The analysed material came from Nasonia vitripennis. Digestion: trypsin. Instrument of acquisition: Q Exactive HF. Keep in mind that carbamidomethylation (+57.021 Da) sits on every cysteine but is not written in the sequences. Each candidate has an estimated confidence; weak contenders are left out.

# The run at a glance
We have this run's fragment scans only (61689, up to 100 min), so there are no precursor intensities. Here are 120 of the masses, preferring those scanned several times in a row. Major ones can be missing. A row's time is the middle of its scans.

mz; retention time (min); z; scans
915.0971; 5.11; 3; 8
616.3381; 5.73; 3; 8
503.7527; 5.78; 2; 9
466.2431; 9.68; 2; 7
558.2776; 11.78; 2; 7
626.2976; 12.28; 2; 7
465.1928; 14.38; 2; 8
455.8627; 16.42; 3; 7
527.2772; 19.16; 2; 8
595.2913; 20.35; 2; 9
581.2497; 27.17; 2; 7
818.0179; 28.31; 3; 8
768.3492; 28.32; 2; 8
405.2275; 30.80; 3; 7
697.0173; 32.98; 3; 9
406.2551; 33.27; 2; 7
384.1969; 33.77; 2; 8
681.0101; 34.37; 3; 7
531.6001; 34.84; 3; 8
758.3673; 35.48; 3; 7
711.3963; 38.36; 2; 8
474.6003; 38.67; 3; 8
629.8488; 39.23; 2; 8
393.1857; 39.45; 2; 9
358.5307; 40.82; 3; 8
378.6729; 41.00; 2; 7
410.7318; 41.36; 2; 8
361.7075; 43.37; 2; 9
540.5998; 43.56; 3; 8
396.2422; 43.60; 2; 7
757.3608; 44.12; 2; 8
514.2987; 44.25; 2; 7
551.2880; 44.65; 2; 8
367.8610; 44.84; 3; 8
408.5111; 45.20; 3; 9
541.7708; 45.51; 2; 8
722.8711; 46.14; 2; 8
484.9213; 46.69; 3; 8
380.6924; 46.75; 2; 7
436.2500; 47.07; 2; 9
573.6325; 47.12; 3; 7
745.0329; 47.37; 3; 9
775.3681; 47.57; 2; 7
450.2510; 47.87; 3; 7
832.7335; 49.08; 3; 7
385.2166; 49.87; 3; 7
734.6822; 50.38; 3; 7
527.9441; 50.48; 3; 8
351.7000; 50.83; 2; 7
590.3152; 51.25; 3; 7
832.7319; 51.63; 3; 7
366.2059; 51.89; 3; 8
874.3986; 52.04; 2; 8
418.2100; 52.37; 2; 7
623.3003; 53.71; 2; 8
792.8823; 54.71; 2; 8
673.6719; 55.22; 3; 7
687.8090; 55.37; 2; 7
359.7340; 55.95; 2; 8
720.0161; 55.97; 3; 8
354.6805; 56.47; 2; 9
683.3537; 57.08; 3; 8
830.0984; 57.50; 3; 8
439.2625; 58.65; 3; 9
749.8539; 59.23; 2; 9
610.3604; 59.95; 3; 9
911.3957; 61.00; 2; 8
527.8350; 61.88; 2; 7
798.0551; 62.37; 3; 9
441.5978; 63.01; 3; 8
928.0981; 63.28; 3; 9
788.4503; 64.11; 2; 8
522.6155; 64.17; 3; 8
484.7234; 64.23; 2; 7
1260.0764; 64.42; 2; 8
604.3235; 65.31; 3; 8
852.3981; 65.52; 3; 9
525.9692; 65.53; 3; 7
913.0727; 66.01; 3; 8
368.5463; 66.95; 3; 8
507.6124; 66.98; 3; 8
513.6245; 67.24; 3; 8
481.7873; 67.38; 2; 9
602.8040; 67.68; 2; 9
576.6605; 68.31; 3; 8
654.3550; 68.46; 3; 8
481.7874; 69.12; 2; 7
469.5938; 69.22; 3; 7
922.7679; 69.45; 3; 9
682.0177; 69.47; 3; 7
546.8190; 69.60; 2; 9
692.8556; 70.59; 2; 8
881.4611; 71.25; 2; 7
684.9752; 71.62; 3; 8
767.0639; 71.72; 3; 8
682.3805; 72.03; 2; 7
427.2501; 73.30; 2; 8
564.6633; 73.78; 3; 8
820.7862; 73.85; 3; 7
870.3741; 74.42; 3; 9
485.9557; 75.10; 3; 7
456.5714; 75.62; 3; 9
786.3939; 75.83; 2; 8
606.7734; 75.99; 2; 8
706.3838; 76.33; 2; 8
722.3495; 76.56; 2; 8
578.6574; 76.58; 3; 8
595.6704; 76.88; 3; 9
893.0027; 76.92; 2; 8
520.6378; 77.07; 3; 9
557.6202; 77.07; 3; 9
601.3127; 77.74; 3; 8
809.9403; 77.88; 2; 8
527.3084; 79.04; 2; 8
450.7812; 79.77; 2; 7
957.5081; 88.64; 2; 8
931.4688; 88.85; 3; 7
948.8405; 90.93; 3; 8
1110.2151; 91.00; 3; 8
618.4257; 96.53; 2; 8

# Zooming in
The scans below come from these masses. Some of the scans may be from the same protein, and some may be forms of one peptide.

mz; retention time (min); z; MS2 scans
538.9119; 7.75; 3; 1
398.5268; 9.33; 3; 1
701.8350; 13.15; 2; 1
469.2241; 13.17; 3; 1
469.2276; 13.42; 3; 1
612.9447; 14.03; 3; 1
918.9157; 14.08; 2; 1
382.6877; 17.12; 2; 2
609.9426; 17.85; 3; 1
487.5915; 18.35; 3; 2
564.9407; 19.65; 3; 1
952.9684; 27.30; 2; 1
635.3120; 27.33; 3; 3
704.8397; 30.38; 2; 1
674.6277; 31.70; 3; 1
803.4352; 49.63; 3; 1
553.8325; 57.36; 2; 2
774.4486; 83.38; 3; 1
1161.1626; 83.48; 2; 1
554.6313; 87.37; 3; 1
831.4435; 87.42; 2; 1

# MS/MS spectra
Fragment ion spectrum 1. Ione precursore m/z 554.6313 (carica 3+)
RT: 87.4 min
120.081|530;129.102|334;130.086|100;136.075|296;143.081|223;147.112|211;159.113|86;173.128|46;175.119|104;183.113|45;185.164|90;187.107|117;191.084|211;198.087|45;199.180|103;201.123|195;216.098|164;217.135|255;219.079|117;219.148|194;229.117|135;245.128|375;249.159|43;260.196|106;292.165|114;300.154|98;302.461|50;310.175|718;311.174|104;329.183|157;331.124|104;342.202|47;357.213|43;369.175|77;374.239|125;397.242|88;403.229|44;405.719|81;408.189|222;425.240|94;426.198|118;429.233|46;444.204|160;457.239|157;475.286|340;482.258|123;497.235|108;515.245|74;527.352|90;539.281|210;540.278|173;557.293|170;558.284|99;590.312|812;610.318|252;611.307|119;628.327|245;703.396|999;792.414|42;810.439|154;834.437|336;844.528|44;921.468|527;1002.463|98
Interpretation: QSLIDALSMIDTNLK 0.99
Ion assignments: 147.112 y1 +K, 260.196 y2 +L, 374.239 y3 +N, 475.286 y4 +T, 590.312 y5 +D, 703.396 y6 +I, 834.437 y7 +M, 921.468 y8 +S, 216.098 b2 +QS, 329.183 b3 +L, 557.293 b5 +ID, 628.327 b6 +A, 129.102 y1-H2O, 130.086 y1-NH3, 357.213 y3-NH3, 198.087 b2-H2O, 311.174 b3-H2O, 425.240 b4-NH3, 539.281 b5-H2O, 610.318 b6-H2O, 611.307 b6-NH3, 810.439 b8-H2O, 173.128 internal-SL-CO, 183.113 internal-SL-H2O, 191.084 internal-SM-CO, 201.123 internal-SL, 219.079 internal-SM, 229.117 internal-ID, 300.154 internal-IDA, 331.124 internal-DTN, 342.202 internal-LID, 429.233 internal-SLID, 444.204 internal-IDTN

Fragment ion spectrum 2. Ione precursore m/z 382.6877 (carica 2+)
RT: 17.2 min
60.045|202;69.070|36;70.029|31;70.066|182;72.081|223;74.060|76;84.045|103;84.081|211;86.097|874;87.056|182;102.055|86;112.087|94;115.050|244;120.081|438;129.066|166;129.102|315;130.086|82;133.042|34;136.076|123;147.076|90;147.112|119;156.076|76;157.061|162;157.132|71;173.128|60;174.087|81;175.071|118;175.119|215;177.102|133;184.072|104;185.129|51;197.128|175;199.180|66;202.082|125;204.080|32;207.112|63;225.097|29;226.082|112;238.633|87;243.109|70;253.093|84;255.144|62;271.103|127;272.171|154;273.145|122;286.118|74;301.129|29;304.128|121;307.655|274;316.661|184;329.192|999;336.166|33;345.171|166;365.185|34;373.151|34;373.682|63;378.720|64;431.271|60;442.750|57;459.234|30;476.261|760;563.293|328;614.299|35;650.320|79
Interpretation: GGSSFGPR 0.99
Ion assignments: 175.119 y1 +R, 272.171 y2 +P, 329.192 y3 +G, 476.261 y4 +F, 238.633 y4^2, 563.293 y5 +S, 650.320 y6 +S, 115.050 b2 +GG, 202.082 b3 +S, 255.144 y2-NH3, 459.234 y4-NH3, 273.145 y5-H2O^2, 316.661 y6-H2O^2, 345.171 y7-H2O^2, 184.072 b3-H2O, 271.103 b4-H2O, 87.056 a2, 174.087 a3, 373.682 parent-H2O^2, 147.076 internal-SS-CO, 157.061 internal-SS-H2O, 175.071 internal-SS, 60.045 immonium S, 70.066 immonium P, 112.087 immonium R-NH3, 120.081 immonium F

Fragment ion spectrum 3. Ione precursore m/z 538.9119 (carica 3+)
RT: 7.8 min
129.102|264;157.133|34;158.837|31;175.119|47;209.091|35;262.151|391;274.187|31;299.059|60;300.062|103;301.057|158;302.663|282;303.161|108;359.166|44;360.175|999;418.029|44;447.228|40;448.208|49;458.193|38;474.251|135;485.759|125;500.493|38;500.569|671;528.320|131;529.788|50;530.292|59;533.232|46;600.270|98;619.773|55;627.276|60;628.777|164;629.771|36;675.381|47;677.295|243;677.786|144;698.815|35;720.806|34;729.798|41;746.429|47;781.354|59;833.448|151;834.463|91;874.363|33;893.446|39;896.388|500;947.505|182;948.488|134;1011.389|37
Interpretation: DSRGPGGPGDDRGESR 0.99
Ion assignments: 175.119 y1 +R, 262.151 y2 +S, 448.208 y4 +GE, 302.663 y5^2 +R, 360.175 y6^2 +D, 600.270 y12^2, 628.777 y13^2 +G, 500.569 y15^3 +SR, 359.166 b3 +DSR, 627.276 b7, 781.354 b9 +PG, 896.388 b10 +D, 677.295 b14^2, 720.806 b15^2 +S, 874.363 y8-NH3, 619.773 y13-H2O^2, 533.232 parent-NH3^3

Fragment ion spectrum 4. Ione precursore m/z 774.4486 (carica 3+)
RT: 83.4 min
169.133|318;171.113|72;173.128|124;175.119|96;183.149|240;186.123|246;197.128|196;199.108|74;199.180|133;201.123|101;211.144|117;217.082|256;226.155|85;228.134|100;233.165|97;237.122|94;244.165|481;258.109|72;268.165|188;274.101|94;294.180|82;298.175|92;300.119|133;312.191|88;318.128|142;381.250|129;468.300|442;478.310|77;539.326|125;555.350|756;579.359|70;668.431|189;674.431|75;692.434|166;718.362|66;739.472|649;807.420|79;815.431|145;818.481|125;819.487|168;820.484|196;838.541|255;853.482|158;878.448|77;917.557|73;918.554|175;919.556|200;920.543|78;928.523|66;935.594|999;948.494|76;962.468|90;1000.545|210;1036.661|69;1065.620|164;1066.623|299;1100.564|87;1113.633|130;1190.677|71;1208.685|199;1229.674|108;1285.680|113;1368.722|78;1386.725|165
Interpretation: GKPISLQEFLGDTPVALPTLPK 0.90
Ion assignments: 244.165 y2 +PK, 555.350 y5 +PTL, 668.431 y6 +L, 739.472 y7 +A, 838.541 y8 +V, 935.594 y9 +P, 468.300 y9^2, 1208.685 y12 +GDT, 186.123 b2 +GK, 853.482 b8, 1000.545 b9 +F, 1113.633 b10 +L, 1285.680 b12 +GD, 1386.725 b13 +T, 226.155 y2-H2O, 1190.677 y12-H2O, 1368.722 b13-H2O, 169.133 internal-PV-CO, 171.113 internal-LG, 173.128 internal-IS-CO, 183.149 internal-PI-CO, 197.128 internal-PV, 199.108 internal-TP, 201.123 internal-IS, 211.144 internal-PI, 217.082 internal-DT, 258.109 internal-QE, 268.165 internal-PVA, 294.180 internal-LPT-H2O, 298.175 internal-PIS, 312.191 internal-LPT, 381.250 internal-PVAL

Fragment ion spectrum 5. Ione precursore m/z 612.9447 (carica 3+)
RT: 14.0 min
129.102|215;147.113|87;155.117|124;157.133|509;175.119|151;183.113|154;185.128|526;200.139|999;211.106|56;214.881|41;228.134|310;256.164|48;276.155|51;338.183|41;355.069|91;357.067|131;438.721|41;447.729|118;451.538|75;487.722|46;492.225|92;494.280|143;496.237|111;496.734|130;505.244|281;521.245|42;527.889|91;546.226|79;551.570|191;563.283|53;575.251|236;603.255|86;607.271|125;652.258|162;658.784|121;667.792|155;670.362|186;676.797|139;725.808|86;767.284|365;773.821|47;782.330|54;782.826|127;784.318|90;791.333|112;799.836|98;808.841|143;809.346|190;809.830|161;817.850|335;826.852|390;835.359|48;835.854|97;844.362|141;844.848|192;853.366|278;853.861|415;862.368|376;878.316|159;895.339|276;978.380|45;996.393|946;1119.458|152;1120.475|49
Interpretation: IAANDNGGDDREDRYR 0.99
Ion assignments: 175.119 y1 +R, 338.183 y2 +Y, 494.280 y3 +R, 447.729 y6^2 +RED, 505.244 y7^2 +D, 676.797 y11^2, 791.333 y13^2 +ND, 527.889 y13^3, 826.852 y14^2 +A, 551.570 y14^3, 862.368 y15^2 +A, 575.251 y15^3, 185.128 b2 +IA, 256.164 b3 +A, 438.721 y6-H2O^2, 496.237 y7-H2O^2, 496.734 y7-NH3^2, 667.792 y11-H2O^2, 725.808 y12-NH3^2, 782.330 y13-H2O^2, 782.826 y13-NH3^2, 817.850 y14-H2O^2, 853.366 y15-H2O^2, 853.861 y15-NH3^2, 157.133 a2, 607.271 parent-NH3^3
Another precursor seems to contribute: NLTQDCSEEK, charge 2, m/z 612.26; its peaks: 147.113 y1, 228.134 b2, 276.155 y2, 492.225 y4, 652.258 y5, 767.284 y6, 895.339 y7, 996.393 y8

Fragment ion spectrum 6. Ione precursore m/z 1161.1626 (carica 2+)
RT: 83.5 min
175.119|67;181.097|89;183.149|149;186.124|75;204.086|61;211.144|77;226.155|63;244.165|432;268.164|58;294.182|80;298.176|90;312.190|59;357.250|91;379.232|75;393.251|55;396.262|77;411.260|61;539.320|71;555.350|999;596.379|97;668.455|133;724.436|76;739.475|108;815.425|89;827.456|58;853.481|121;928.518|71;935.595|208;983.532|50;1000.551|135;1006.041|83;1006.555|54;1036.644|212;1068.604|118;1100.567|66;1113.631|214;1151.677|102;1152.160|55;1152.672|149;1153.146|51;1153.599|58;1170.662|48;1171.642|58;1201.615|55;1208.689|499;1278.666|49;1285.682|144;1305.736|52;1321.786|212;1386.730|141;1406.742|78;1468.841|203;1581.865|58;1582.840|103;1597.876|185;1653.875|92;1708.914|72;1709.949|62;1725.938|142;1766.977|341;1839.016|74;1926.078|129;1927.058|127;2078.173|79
The same neutral mass as scan 4, at another charge and at about the same time. Recurring here: scan 4's b10, b12, b13, y2, y5, y7, y9 and y12.
Interpretation: GKPISLQEFLGDTPVALPTLPK 0.99
Ion assignments: 244.165 y2 +PK, 357.250 y3 +L, 555.350 y5 +PT, 739.475 y7 +AL, 935.595 y9 +PV, 1036.644 y10 +T, 1151.677 y11 +D, 1208.689 y12 +G, 1321.786 y13 +L, 1468.841 y14 +F, 1597.876 y15 +E, 1725.938 y16 +Q, 1839.016 y17 +L, 1926.078 y18 +S, 1068.604 y20^2 +PI, 186.124 b2 +GK, 396.262 b4 +PI, 596.379 b6 +SL, 724.436 b7 +Q, 853.481 b8 +E, 1000.551 b9 +F, 1113.631 b10 +L, 1170.662 b11 +G, 1285.682 b12 +D, 1386.730 b13 +T, 1582.840 b15 +PV, 1653.875 b16 +A, 827.456 b16^2, 1766.977 b17 +L, 2078.173 b20 +PTL, 226.155 y2-H2O, 1708.914 y16-NH3, 379.232 b4-NH3, 983.532 b9-NH3, 1152.160 parent-H2O^2, 183.149 internal-PI-CO, 211.144 internal-PI, 268.164 internal-PVA, 294.182 internal-LPT-H2O, 298.176 internal-PIS, 312.190 internal-LPT, 411.260 internal-PISL, 539.320 internal-PISLQ

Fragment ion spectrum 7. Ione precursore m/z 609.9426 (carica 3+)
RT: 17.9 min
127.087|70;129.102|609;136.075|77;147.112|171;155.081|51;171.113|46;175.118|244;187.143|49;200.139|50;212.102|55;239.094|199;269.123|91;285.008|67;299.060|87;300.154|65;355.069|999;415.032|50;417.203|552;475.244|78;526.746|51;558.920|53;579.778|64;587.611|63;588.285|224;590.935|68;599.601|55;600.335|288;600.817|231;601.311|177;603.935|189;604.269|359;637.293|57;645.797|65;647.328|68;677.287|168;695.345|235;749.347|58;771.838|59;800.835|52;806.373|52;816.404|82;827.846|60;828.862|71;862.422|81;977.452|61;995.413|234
Interpretation: GPGGPGDDRGESRDWNR 0.99
Ion assignments: 175.118 y1 +R, 475.244 y3 +WN, 417.203 y6^2 +SRD, 588.285 y9^2 +RGE, 645.797 y10^2 +D, 590.935 y16^3, 155.081 b2 +GP, 212.102 b3 +G, 269.123 b4 +G, 995.413 b11, 677.287 b14^2 +SRD, 771.838 y13-NH3^2, 828.862 y15-NH3^2, 127.087 a2, 603.935 parent-H2O^3, 604.269 parent-NH3^3

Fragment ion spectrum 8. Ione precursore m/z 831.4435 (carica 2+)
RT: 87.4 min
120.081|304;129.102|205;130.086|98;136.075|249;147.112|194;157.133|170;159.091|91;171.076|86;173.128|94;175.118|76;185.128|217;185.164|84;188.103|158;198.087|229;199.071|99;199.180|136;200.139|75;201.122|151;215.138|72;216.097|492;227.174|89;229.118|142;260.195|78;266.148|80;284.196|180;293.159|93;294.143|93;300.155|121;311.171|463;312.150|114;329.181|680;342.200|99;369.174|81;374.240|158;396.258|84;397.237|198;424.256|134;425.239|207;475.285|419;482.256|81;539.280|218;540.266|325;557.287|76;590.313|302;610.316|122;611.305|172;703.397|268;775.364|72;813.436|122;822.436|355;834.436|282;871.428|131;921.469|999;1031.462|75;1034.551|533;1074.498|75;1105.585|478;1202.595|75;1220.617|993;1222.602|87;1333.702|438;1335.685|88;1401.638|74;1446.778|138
Same neutral mass as scan 1, at another charge and at about the same time. Recurring here: scan 1's y1, y2, y3, y4, y5, y6, y7 and y8.
Interpretation: QSLIDALSMIDTNLK 0.99
Ion assignments: 147.112 y1 +K, 260.195 y2 +L, 374.240 y3 +N, 475.285 y4 +T, 590.313 y5 +D, 703.397 y6 +I, 834.436 y7 +M, 921.469 y8 +S, 1034.551 y9 +L, 1105.585 y10 +A, 1220.617 y11 +D, 1333.702 y12 +I, 1446.778 y13 +L, 216.097 b2 +QS, 329.181 b3 +L, 557.287 b5 +ID, 129.102 y1-H2O, 130.086 y1-NH3, 1202.595 y11-H2O, 198.087 b2-H2O, 199.071 b2-NH3, 311.171 b3-H2O, 424.256 b4-H2O, 425.239 b4-NH3, 539.280 b5-H2O, 540.266 b5-NH3, 610.316 b6-H2O, 611.305 b6-NH3, 188.103 a2, 822.436 parent-H2O^2, 157.133 internal-AL-CO, 173.128 internal-SL-CO, 185.128 internal-AL, 199.180 internal-LI-CO, 201.122 internal-SL, 227.174 internal-LI, 229.118 internal-ID, 300.155 internal-IDA, 342.200 internal-LID

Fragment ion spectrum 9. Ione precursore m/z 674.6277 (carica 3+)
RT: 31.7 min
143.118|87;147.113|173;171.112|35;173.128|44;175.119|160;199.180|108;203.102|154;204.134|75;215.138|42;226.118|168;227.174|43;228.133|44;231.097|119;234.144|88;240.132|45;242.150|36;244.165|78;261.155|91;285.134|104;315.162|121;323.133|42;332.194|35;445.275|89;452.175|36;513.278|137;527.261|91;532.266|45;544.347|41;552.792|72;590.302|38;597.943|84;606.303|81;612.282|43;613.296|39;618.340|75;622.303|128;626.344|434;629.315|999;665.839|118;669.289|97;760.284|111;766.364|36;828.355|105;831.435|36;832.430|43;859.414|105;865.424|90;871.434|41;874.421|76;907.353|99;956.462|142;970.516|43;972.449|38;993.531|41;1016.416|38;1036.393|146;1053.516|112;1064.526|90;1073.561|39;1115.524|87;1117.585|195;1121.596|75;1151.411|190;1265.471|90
Interpretation: DDNRDSGFEDNKPGNWR 0.99
Ion assignments: 175.119 y1 +R, 532.266 y4 +GNW, 629.315 y5 +P, 315.162 y5^2, 1115.524 y9, 597.943 y15^3, 760.284 b7, 907.353 b8 +F, 1036.393 b9 +E, 1151.411 b10 +D, 1265.471 b11 +N, 612.282 y5-NH3

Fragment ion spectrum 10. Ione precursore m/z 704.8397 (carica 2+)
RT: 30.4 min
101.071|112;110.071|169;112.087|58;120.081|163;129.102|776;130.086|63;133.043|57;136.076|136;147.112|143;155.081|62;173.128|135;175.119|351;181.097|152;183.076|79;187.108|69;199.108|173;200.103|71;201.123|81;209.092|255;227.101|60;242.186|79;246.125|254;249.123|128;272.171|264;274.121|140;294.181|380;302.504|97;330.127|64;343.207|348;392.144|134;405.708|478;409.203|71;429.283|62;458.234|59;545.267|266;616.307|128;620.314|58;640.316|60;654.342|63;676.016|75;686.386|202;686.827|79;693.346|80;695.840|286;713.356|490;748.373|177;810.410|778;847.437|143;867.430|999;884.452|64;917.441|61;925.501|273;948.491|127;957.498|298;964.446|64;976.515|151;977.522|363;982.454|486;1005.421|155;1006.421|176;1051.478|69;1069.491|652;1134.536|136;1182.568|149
Interpretation: EPISDGPPASDAPR 0.99
Ion assignments: 175.119 y1 +R, 272.171 y2 +P, 343.207 y3 +A, 458.234 y4 +D, 545.267 y5 +S, 616.307 y6 +A, 713.356 y7 +P, 810.410 y8 +P, 405.708 y8^2, 867.430 y9 +G, 982.454 y10 +D, 1069.491 y11 +S, 1182.568 y12 +I, 640.316 y13^2 +P, 227.101 b2 +EP, 964.446 y10-H2O, 1051.478 y11-H2O, 209.092 b2-H2O, 409.203 b4-H2O, 199.108 a2, 695.840 parent-H2O^2, 155.081 internal-GP, 173.128 internal-IS-CO, 201.123 internal-IS, 112.087 immonium R-NH3

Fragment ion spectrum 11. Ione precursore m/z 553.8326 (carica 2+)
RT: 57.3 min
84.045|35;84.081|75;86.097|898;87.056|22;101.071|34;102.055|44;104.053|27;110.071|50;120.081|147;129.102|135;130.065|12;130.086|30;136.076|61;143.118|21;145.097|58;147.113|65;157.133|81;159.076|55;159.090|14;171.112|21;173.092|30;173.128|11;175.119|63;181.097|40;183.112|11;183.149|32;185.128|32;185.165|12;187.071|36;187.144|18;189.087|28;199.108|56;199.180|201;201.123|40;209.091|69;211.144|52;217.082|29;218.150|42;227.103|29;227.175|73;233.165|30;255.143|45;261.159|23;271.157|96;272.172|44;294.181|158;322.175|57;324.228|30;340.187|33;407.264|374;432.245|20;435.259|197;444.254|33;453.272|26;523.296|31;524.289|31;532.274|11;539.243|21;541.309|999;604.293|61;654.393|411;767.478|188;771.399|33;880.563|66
Interpretation: EPIILPTAPR 0.99
Ion assignments: 175.119 y1 +R, 272.172 y2 +P, 444.254 y4 +TA, 541.309 y5 +P, 271.157 y5^2, 654.393 y6 +L, 767.478 y7 +I, 880.563 y8 +I, 227.103 b2 +EP, 340.187 b3 +I, 453.272 b4 +I, 255.143 y2-NH3, 523.296 y5-H2O, 209.091 b2-H2O, 322.175 b3-H2O, 435.259 b4-H2O, 102.055 a1, 199.108 a2, 145.097 internal-TA-CO, 173.092 internal-TA, 183.149 internal-PI-CO, 199.180 internal-II-CO, 211.144 internal-PI, 227.175 internal-II, 324.228 internal-PII, 84.045 immonium E-H2O, 86.097 immonium L/I

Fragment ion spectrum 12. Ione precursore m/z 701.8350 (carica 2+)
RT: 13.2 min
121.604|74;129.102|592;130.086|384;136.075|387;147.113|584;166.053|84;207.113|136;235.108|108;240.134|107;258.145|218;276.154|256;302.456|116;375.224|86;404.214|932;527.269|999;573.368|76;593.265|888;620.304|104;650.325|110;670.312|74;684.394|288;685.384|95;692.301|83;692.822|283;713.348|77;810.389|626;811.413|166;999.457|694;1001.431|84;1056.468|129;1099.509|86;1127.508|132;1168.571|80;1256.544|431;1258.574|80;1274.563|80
Interpretation: YADSRPPPDGAEK 0.99
Ion assignments: 147.113 y1 +K, 276.154 y2 +E, 404.214 y4 +GA, 713.348 y7 +PPD, 810.389 y8 +P, 527.269 y10^2 +SR, 1168.571 y11 +D, 620.304 y12^2 +A, 235.108 b2 +YA, 593.265 b5 +DSR, 999.457 b9, 1056.468 b10 +G, 1127.508 b11 +A, 1256.544 b12 +E, 129.102 y1-H2O, 130.086 y1-NH3, 258.145 y2-H2O, 207.113 a2, 1099.509 a11, 692.822 parent-H2O^2, 136.075 immonium Y

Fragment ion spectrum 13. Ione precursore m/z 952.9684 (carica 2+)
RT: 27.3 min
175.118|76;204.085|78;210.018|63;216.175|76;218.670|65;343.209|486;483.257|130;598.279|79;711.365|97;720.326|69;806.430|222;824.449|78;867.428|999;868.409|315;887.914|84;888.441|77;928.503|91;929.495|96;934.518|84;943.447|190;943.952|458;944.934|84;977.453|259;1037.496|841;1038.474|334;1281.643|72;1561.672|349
Interpretation: NQPREPISDGPPASDAPR isolated at M+1 0.60
Ion assignments: 175.118 y1 +R, 343.209 y3 +AP, 867.428 y9, 1037.496 b9, 943.447 parent-H2O^2, 943.952 parent-NH3^2

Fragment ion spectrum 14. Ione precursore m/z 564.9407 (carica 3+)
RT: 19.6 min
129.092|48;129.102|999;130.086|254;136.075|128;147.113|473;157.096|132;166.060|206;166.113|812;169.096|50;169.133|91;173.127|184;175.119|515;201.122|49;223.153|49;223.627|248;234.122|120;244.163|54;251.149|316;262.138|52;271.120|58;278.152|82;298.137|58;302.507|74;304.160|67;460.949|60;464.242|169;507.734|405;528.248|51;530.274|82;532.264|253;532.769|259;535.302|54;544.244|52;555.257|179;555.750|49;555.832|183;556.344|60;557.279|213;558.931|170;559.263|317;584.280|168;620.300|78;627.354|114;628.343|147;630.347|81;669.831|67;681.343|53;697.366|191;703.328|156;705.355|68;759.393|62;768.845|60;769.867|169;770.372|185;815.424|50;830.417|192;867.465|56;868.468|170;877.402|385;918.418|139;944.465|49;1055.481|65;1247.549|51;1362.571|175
Interpretation: MRIEVSNNTSDDRR 0.99
Ion assignments: 175.119 y1 +R, 166.113 y2^2 +R, 223.627 y3^2 +D, 703.328 y12^2, 201.122 b3^2 +MRI, 530.274 b4 +E, 830.417 b7 +VSN, 944.465 b8 +N, 1247.549 b11 +TSD, 1362.571 b12 +D, 544.244 y4-NH3, 271.120 b2-NH3, 558.931 parent-H2O^3, 559.263 parent-NH3^3

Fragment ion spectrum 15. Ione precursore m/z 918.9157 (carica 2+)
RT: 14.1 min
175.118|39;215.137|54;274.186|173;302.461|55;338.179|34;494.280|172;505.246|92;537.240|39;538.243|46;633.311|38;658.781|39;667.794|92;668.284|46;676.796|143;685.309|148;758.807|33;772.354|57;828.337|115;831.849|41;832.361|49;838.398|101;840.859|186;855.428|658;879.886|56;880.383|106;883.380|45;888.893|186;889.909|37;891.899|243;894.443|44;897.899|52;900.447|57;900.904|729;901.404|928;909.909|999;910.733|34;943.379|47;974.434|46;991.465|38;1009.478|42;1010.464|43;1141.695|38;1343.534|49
Same neutral mass as scan 5, at another charge and at about the same time. Recurring here: scan 5's y1, y2, y3 and y11^2.
Interpretation: IAANDNGGDDREDRYR 0.90
Ion assignments: 175.118 y1 +R, 338.179 y2 +Y, 494.280 y3 +R, 894.443 y6 +RED, 1009.478 y7 +D, 676.796 y11^2, 828.337 b9, 943.379 b10 +D, 1343.534 b13 +RED, 831.849 b15^2 +RY, 991.465 y7-H2O, 667.794 y11-H2O^2, 668.284 y11-NH3^2, 909.909 parent-H2O^2

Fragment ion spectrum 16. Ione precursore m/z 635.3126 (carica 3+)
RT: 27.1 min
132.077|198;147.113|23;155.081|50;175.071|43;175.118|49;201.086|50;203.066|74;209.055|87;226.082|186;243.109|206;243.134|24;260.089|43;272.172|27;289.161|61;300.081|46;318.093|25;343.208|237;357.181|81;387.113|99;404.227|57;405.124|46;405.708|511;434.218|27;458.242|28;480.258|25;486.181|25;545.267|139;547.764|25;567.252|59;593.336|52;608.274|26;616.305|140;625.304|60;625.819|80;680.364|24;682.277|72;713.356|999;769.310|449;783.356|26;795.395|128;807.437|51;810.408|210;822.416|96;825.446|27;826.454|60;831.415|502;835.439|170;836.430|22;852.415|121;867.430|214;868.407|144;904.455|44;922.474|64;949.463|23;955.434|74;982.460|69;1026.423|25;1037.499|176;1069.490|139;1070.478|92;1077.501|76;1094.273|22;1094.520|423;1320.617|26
Against scan 10, the neutral mass is about 495.25 Da heavier. Recurring here: that scan's y5, y6, y7, y8, y8^2, y9, y10 and y11.
Interpretation: NQPREPISDGPPASDAPR 0.99
Ion assignments: 175.118 y1 +R, 272.172 y2 +P, 343.208 y3 +A, 545.267 y5 +SD, 616.305 y6 +A, 713.356 y7 +P, 357.181 y7^2, 810.408 y8 +P, 405.708 y8^2, 867.430 y9 +G, 434.218 y9^2, 982.460 y10 +D, 1069.490 y11 +S, 831.415 y16^2, 243.109 b2 +NQ, 625.304 b5 +PRE, 835.439 b7 +PI, 922.474 b8 +S, 1037.499 b9 +D, 1094.520 b10 +G, 547.764 b10^2, 822.416 y16-H2O^2, 226.082 b2-NH3, 608.274 b5-NH3, 904.455 b8-H2O, 1077.501 b10-NH3, 155.081 internal-GP, 175.071 internal-SD-CO, 203.066 internal-SD, 260.089 internal-SDG, 480.258 internal-PREP, 593.336 internal-PREPI

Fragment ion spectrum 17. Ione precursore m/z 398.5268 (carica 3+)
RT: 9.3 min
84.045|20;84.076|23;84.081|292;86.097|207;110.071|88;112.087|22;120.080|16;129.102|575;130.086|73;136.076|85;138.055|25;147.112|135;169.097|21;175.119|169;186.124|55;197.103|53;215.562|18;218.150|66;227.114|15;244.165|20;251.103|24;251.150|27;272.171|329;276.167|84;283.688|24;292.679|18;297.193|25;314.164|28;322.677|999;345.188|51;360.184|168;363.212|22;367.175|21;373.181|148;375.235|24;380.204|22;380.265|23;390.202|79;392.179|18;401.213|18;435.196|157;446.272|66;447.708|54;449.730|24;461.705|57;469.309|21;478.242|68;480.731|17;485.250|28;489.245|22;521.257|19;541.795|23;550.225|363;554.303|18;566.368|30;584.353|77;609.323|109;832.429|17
Interpretation: DYRDSREPR 0.99
Ion assignments: 175.119 y1 +R, 272.171 y2 +P, 401.213 y3 +E, 322.677 y5^2 +SR, 360.184 y8^3 +YRD, 435.196 b3 +DYR, 550.225 b4 +D, 461.705 b7^2 +SRE, 314.164 y5-NH3^2, 449.730 y7-NH3^2, 251.103 a2, 373.181 internal-SRE, 84.045 immonium E-H2O, 112.087 immonium R-NH3, 136.076 immonium Y

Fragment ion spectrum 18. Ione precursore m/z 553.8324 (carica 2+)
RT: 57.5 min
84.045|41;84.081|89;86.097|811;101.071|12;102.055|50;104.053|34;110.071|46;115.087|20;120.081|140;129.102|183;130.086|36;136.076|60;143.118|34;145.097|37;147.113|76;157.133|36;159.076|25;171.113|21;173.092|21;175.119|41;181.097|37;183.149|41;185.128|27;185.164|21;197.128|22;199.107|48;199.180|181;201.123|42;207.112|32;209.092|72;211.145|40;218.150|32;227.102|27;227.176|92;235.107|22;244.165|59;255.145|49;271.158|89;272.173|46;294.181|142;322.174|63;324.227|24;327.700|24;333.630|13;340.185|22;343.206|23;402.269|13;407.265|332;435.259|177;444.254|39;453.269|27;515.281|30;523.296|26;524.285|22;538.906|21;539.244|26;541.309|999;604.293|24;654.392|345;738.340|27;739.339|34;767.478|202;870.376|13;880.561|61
Same precursor as scan 11 and at about the same time. The peaks in common include that scan's y1, y2, y4, y5, y5^2, y6, y7 and y8.
Interpretation: EPIILPTAPR 0.99
Ion assignments: 175.119 y1 +R, 272.173 y2 +P, 343.206 y3 +A, 444.254 y4 +T, 541.309 y5 +P, 271.158 y5^2, 654.392 y6 +L, 327.700 y6^2, 767.478 y7 +I, 880.561 y8 +I, 227.102 b2 +EP, 340.185 b3 +I, 453.269 b4 +I, 255.145 y2-NH3, 523.296 y5-H2O, 524.285 y5-NH3, 209.092 b2-H2O, 322.174 b3-H2O, 435.259 b4-H2O, 102.055 a1, 199.107 a2, 145.097 internal-TA-CO, 173.092 internal-TA, 183.149 internal-PI-CO, 199.180 internal-II-CO, 211.145 internal-PI, 227.176 internal-II, 324.227 internal-PII, 84.045 immonium E-H2O, 86.097 immonium L/I

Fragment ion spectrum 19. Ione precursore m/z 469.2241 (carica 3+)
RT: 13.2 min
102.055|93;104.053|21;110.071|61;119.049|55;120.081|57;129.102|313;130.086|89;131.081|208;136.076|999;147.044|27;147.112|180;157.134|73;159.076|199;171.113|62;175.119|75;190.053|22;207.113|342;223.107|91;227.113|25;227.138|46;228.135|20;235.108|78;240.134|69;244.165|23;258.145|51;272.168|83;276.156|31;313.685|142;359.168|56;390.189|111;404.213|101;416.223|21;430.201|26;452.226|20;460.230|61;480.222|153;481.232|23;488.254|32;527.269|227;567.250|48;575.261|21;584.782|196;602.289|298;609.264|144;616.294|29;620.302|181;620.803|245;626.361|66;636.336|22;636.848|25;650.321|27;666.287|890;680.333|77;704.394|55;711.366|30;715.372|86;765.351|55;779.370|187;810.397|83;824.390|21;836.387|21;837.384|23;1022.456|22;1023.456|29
Interpretation: YADSRPPPDGAEK isolated at M+3 0.90
Ion assignments: 147.112 y1 +K, 276.156 y2 +E, 404.213 y4 +GA, 616.294 y6 +PD, 810.397 y8 +PP, 527.269 y10^2 +SR, 584.782 y11^2 +D, 390.189 y11^3, 620.302 y12^2 +A, 235.108 b2 +YA, 129.102 y1-H2O, 130.086 y1-NH3, 258.145 y2-H2O, 575.261 b5-H2O, 207.113 a2, 359.168 internal-DSR, 430.201 internal-ADSR, 102.055 immonium E, 136.076 immonium Y, 620.803 y12^2 iso1

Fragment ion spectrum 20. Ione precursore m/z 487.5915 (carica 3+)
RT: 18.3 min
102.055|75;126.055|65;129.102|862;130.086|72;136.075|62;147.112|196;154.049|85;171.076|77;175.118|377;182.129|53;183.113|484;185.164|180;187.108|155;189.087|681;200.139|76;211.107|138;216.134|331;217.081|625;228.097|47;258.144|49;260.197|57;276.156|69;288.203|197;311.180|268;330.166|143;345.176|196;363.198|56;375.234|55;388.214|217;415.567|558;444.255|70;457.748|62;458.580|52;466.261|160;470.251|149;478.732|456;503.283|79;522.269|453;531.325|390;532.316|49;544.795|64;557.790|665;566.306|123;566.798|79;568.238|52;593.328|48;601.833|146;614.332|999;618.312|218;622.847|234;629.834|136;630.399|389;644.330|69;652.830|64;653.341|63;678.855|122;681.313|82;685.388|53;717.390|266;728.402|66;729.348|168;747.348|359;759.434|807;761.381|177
Interpretation: SELAERPRPSYR 0.99
Ion assignments: 175.118 y1 +R, 522.269 y4 +PSY, 388.214 y6^2 +PR, 466.261 y7^2 +R, 566.306 y9^2 +AE, 622.847 y10^2 +L, 415.567 y10^3, 458.580 y11^3 +E, 217.081 b2 +SE, 330.166 b3 +L, 470.251 b8^2, 457.748 y7-NH3^2, 557.790 y9-NH3^2, 614.332 y10-NH3^2, 678.855 y11-NH3^2, 189.087 a2, 102.055 immonium E, 136.075 immonium Y

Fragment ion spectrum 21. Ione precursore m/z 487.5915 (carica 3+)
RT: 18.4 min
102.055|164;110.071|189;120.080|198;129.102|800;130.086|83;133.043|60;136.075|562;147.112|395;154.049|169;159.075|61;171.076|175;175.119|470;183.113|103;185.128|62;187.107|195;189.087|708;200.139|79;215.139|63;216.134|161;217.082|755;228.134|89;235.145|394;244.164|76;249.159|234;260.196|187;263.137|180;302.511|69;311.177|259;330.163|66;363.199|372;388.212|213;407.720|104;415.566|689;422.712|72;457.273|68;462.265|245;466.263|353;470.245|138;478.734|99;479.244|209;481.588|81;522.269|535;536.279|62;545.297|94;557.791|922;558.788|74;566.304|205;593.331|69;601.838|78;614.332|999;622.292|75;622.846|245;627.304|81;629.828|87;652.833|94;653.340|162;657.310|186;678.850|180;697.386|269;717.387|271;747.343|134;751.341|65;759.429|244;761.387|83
Same precursor as scan 20 and at about the same time. Shared peaks include scan 20's b8^2, y1, y4, y6^2, y7^2, y9^2, y10^2 and y10^3.
Interpretation: SELAERPRPSYR 0.99
Ion assignments: 175.119 y1 +R, 522.269 y4 +PSY, 388.212 y6^2 +PR, 466.263 y7^2 +R, 566.304 y9^2 +AE, 622.846 y10^2 +L, 415.566 y10^3, 217.082 b2 +SE, 330.163 b3 +L, 470.245 b8^2, 557.791 y9-NH3^2, 614.332 y10-NH3^2, 678.850 y11-NH3^2, 189.087 a2, 481.588 parent-H2O^3, 185.128 internal-LA, 102.055 immonium E, 136.075 immonium Y

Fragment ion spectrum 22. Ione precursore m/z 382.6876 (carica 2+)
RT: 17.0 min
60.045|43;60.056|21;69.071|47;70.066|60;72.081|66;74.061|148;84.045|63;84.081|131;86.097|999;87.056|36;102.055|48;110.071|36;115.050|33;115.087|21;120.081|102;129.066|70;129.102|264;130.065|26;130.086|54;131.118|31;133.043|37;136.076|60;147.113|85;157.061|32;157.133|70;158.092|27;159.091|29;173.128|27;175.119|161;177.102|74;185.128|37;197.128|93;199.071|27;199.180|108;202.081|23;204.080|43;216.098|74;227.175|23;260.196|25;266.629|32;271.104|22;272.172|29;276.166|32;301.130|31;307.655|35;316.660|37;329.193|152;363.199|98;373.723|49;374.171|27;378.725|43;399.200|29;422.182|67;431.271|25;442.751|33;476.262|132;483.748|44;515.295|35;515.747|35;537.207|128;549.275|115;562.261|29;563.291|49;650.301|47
Same precursor as scan 2 and at about the same time. Shared peaks include that scan's b2, b3, y1, y2, y3, y4 and y5.
Interpretation: GGSSFGPR 0.99
Ion assignments: 175.119 y1 +R, 272.172 y2 +P, 329.193 y3 +G, 476.262 y4 +F, 563.291 y5 +S, 115.050 b2 +GG, 202.081 b3 +S, 158.092 y1-NH3, 316.660 y6-H2O^2, 271.104 b4-H2O, 87.056 a2, 374.171 parent-NH3^2, 60.045 immonium S, 70.066 immonium P, 120.081 immonium F

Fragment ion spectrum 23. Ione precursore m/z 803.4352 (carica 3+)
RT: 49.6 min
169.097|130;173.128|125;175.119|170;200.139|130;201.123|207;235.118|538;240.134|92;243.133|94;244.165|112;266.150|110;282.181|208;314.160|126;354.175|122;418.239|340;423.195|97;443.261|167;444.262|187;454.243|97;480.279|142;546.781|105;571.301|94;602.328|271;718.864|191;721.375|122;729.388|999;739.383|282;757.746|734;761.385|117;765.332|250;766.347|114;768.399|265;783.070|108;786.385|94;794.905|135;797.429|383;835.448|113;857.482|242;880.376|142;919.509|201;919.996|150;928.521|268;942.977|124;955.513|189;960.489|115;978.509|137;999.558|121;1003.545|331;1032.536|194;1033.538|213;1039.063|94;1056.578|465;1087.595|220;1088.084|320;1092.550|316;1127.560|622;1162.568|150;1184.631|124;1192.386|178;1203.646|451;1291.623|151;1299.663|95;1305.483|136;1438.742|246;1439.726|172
Interpretation: HPPAPAPAPAANIFGAAKPVDTAAR 0.99
Ion assignments: 175.119 y1 +R, 418.239 y4 +TAA, 729.388 y7 +PVD, 857.482 y8 +K, 928.521 y9 +A, 999.558 y10 +A, 1056.578 y11 +G, 1203.646 y12 +F, 602.328 y12^2, 835.448 y17^2, 1003.545 y21^2, 1039.063 y22^2 +A, 1087.595 y23^2 +P, 757.746 y24^3 +P, 235.118 b2 +HP, 571.301 b6, 739.383 b8 +PA, 454.243 b10^2 +PA, 978.509 b11 +A, 1092.550 b12 +N, 546.781 b12^2, 314.160 b3-H2O, 721.375 b8-H2O, 797.429 parent-H2O^3, 169.097 internal-PA, 200.139 internal-AK, 240.134 internal-APA, 266.150 internal-PPA, 354.175 internal-PAAN

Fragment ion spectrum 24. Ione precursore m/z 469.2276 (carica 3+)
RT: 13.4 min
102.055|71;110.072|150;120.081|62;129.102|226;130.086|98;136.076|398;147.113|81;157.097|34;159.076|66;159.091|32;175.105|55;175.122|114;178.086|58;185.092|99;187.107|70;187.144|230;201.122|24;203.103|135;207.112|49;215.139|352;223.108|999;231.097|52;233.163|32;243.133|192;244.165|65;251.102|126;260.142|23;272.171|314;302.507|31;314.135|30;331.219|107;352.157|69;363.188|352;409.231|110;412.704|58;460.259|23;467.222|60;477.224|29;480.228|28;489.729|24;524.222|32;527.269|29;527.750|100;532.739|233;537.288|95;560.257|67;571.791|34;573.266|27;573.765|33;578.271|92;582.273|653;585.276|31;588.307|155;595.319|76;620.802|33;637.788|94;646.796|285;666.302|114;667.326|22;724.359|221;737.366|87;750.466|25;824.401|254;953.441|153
Interpretation: IEVSNNTSDDRR 0.90
Ion assignments: 175.122 y1 +R, 331.219 y2 +R, 532.739 y9^2, 582.273 y10^2 +V, 646.796 y11^2 +E, 243.133 b2 +IE, 524.222 y9-NH3^2, 573.266 y10-H2O^2, 573.765 y10-NH3^2, 637.788 y11-H2O^2, 215.139 a2, 102.055 immonium E
Another precursor seems to contribute: SYTTESAEQHPR, charge 3, m/z 469.21; its peaks: 251.102 b2, 272.171 y2, 409.231 y3, 537.288 y4, 737.366 y6, 824.401 y7, 953.441 y8

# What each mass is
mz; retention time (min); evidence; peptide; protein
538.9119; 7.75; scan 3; DSRGPGGPGDDRGESR; RRM domain-containing protein (A0A7M7M6K2)
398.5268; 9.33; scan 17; DYRDSREPR; RRM domain-containing protein (A0A7M7M6K2)
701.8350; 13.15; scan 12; YADSRPPPDGAEK; RRM domain-containing protein (A0A7M7M6K2)
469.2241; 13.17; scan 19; YADSRPPPDGAEK isolated at M+3; RRM domain-containing protein (A0A7M7M6K2)
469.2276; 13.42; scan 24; IEVSNNTSDDRR; RRM domain-containing protein (A0A7M7M6K2)
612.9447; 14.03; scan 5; IAANDNGGDDREDRYR; RRM domain-containing protein (A0A7M7M6K2)
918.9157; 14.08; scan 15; IAANDNGGDDREDRYR; RRM domain-containing protein (A0A7M7M6K2)
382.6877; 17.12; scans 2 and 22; GGSSFGPR; RRM domain-containing protein (A0A7M7M6K2)
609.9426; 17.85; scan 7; GPGGPGDDRGESRDWNR; RRM domain-containing protein (A0A7M7M6K2)
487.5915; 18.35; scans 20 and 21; SELAERPRPSYR; RRM domain-containing protein (A0A7M7M6K2)
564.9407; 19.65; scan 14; MRIEVSNNTSDDRR; RRM domain-containing protein (A0A7M7M6K2)
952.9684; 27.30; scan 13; NQPREPISDGPPASDAPR isolated at M+1 (uncertain); RRM domain-containing protein (A0A7M7M6K2), if the peptide is right
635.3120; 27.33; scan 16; NQPREPISDGPPASDAPR; RRM domain-containing protein (A0A7M7M6K2)
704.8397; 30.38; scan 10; EPISDGPPASDAPR; RRM domain-containing protein (A0A7M7M6K2)
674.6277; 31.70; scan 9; DDNRDSGFEDNKPGNWR; RRM domain-containing protein (A0A7M7M6K2)
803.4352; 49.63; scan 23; HPPAPAPAPAANIFGAAKPVDTAAR; RRM domain-containing protein (A0A7M7M6K2)
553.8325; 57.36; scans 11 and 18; EPIILPTAPR; RRM domain-containing protein (A0A7M7M6K2)
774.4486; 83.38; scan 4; GKPISLQEFLGDTPVALPTLPK; RRM domain-containing protein (A0A7M7M6K2)
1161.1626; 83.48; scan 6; GKPISLQEFLGDTPVALPTLPK; RRM domain-containing protein (A0A7M7M6K2)
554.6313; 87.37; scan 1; QSLIDALSMIDTNLK; RRM domain-containing protein (A0A7M7M6K2)
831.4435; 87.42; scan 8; QSLIDALSMIDTNLK; RRM domain-containing protein (A0A7M7M6K2)

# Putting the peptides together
- Scans 1, 2, 3, 4, 5, 6, 7, 8, 9, 10, 11, 12, 14, 15, 16, 17, 18, 19, 20, 21, 22, 23 and 24: 16 peptides of RRM domain-containing protein (100115497, A0A7M7M6K2). These scans cover residues 11-32, 55-64, 131-145, 149-162, 191-206, 213-229, 234-265, 300-307, 326-343, 379-403, 469-477 and 499-511 of its 555 residues. Scan 13 may belong here too.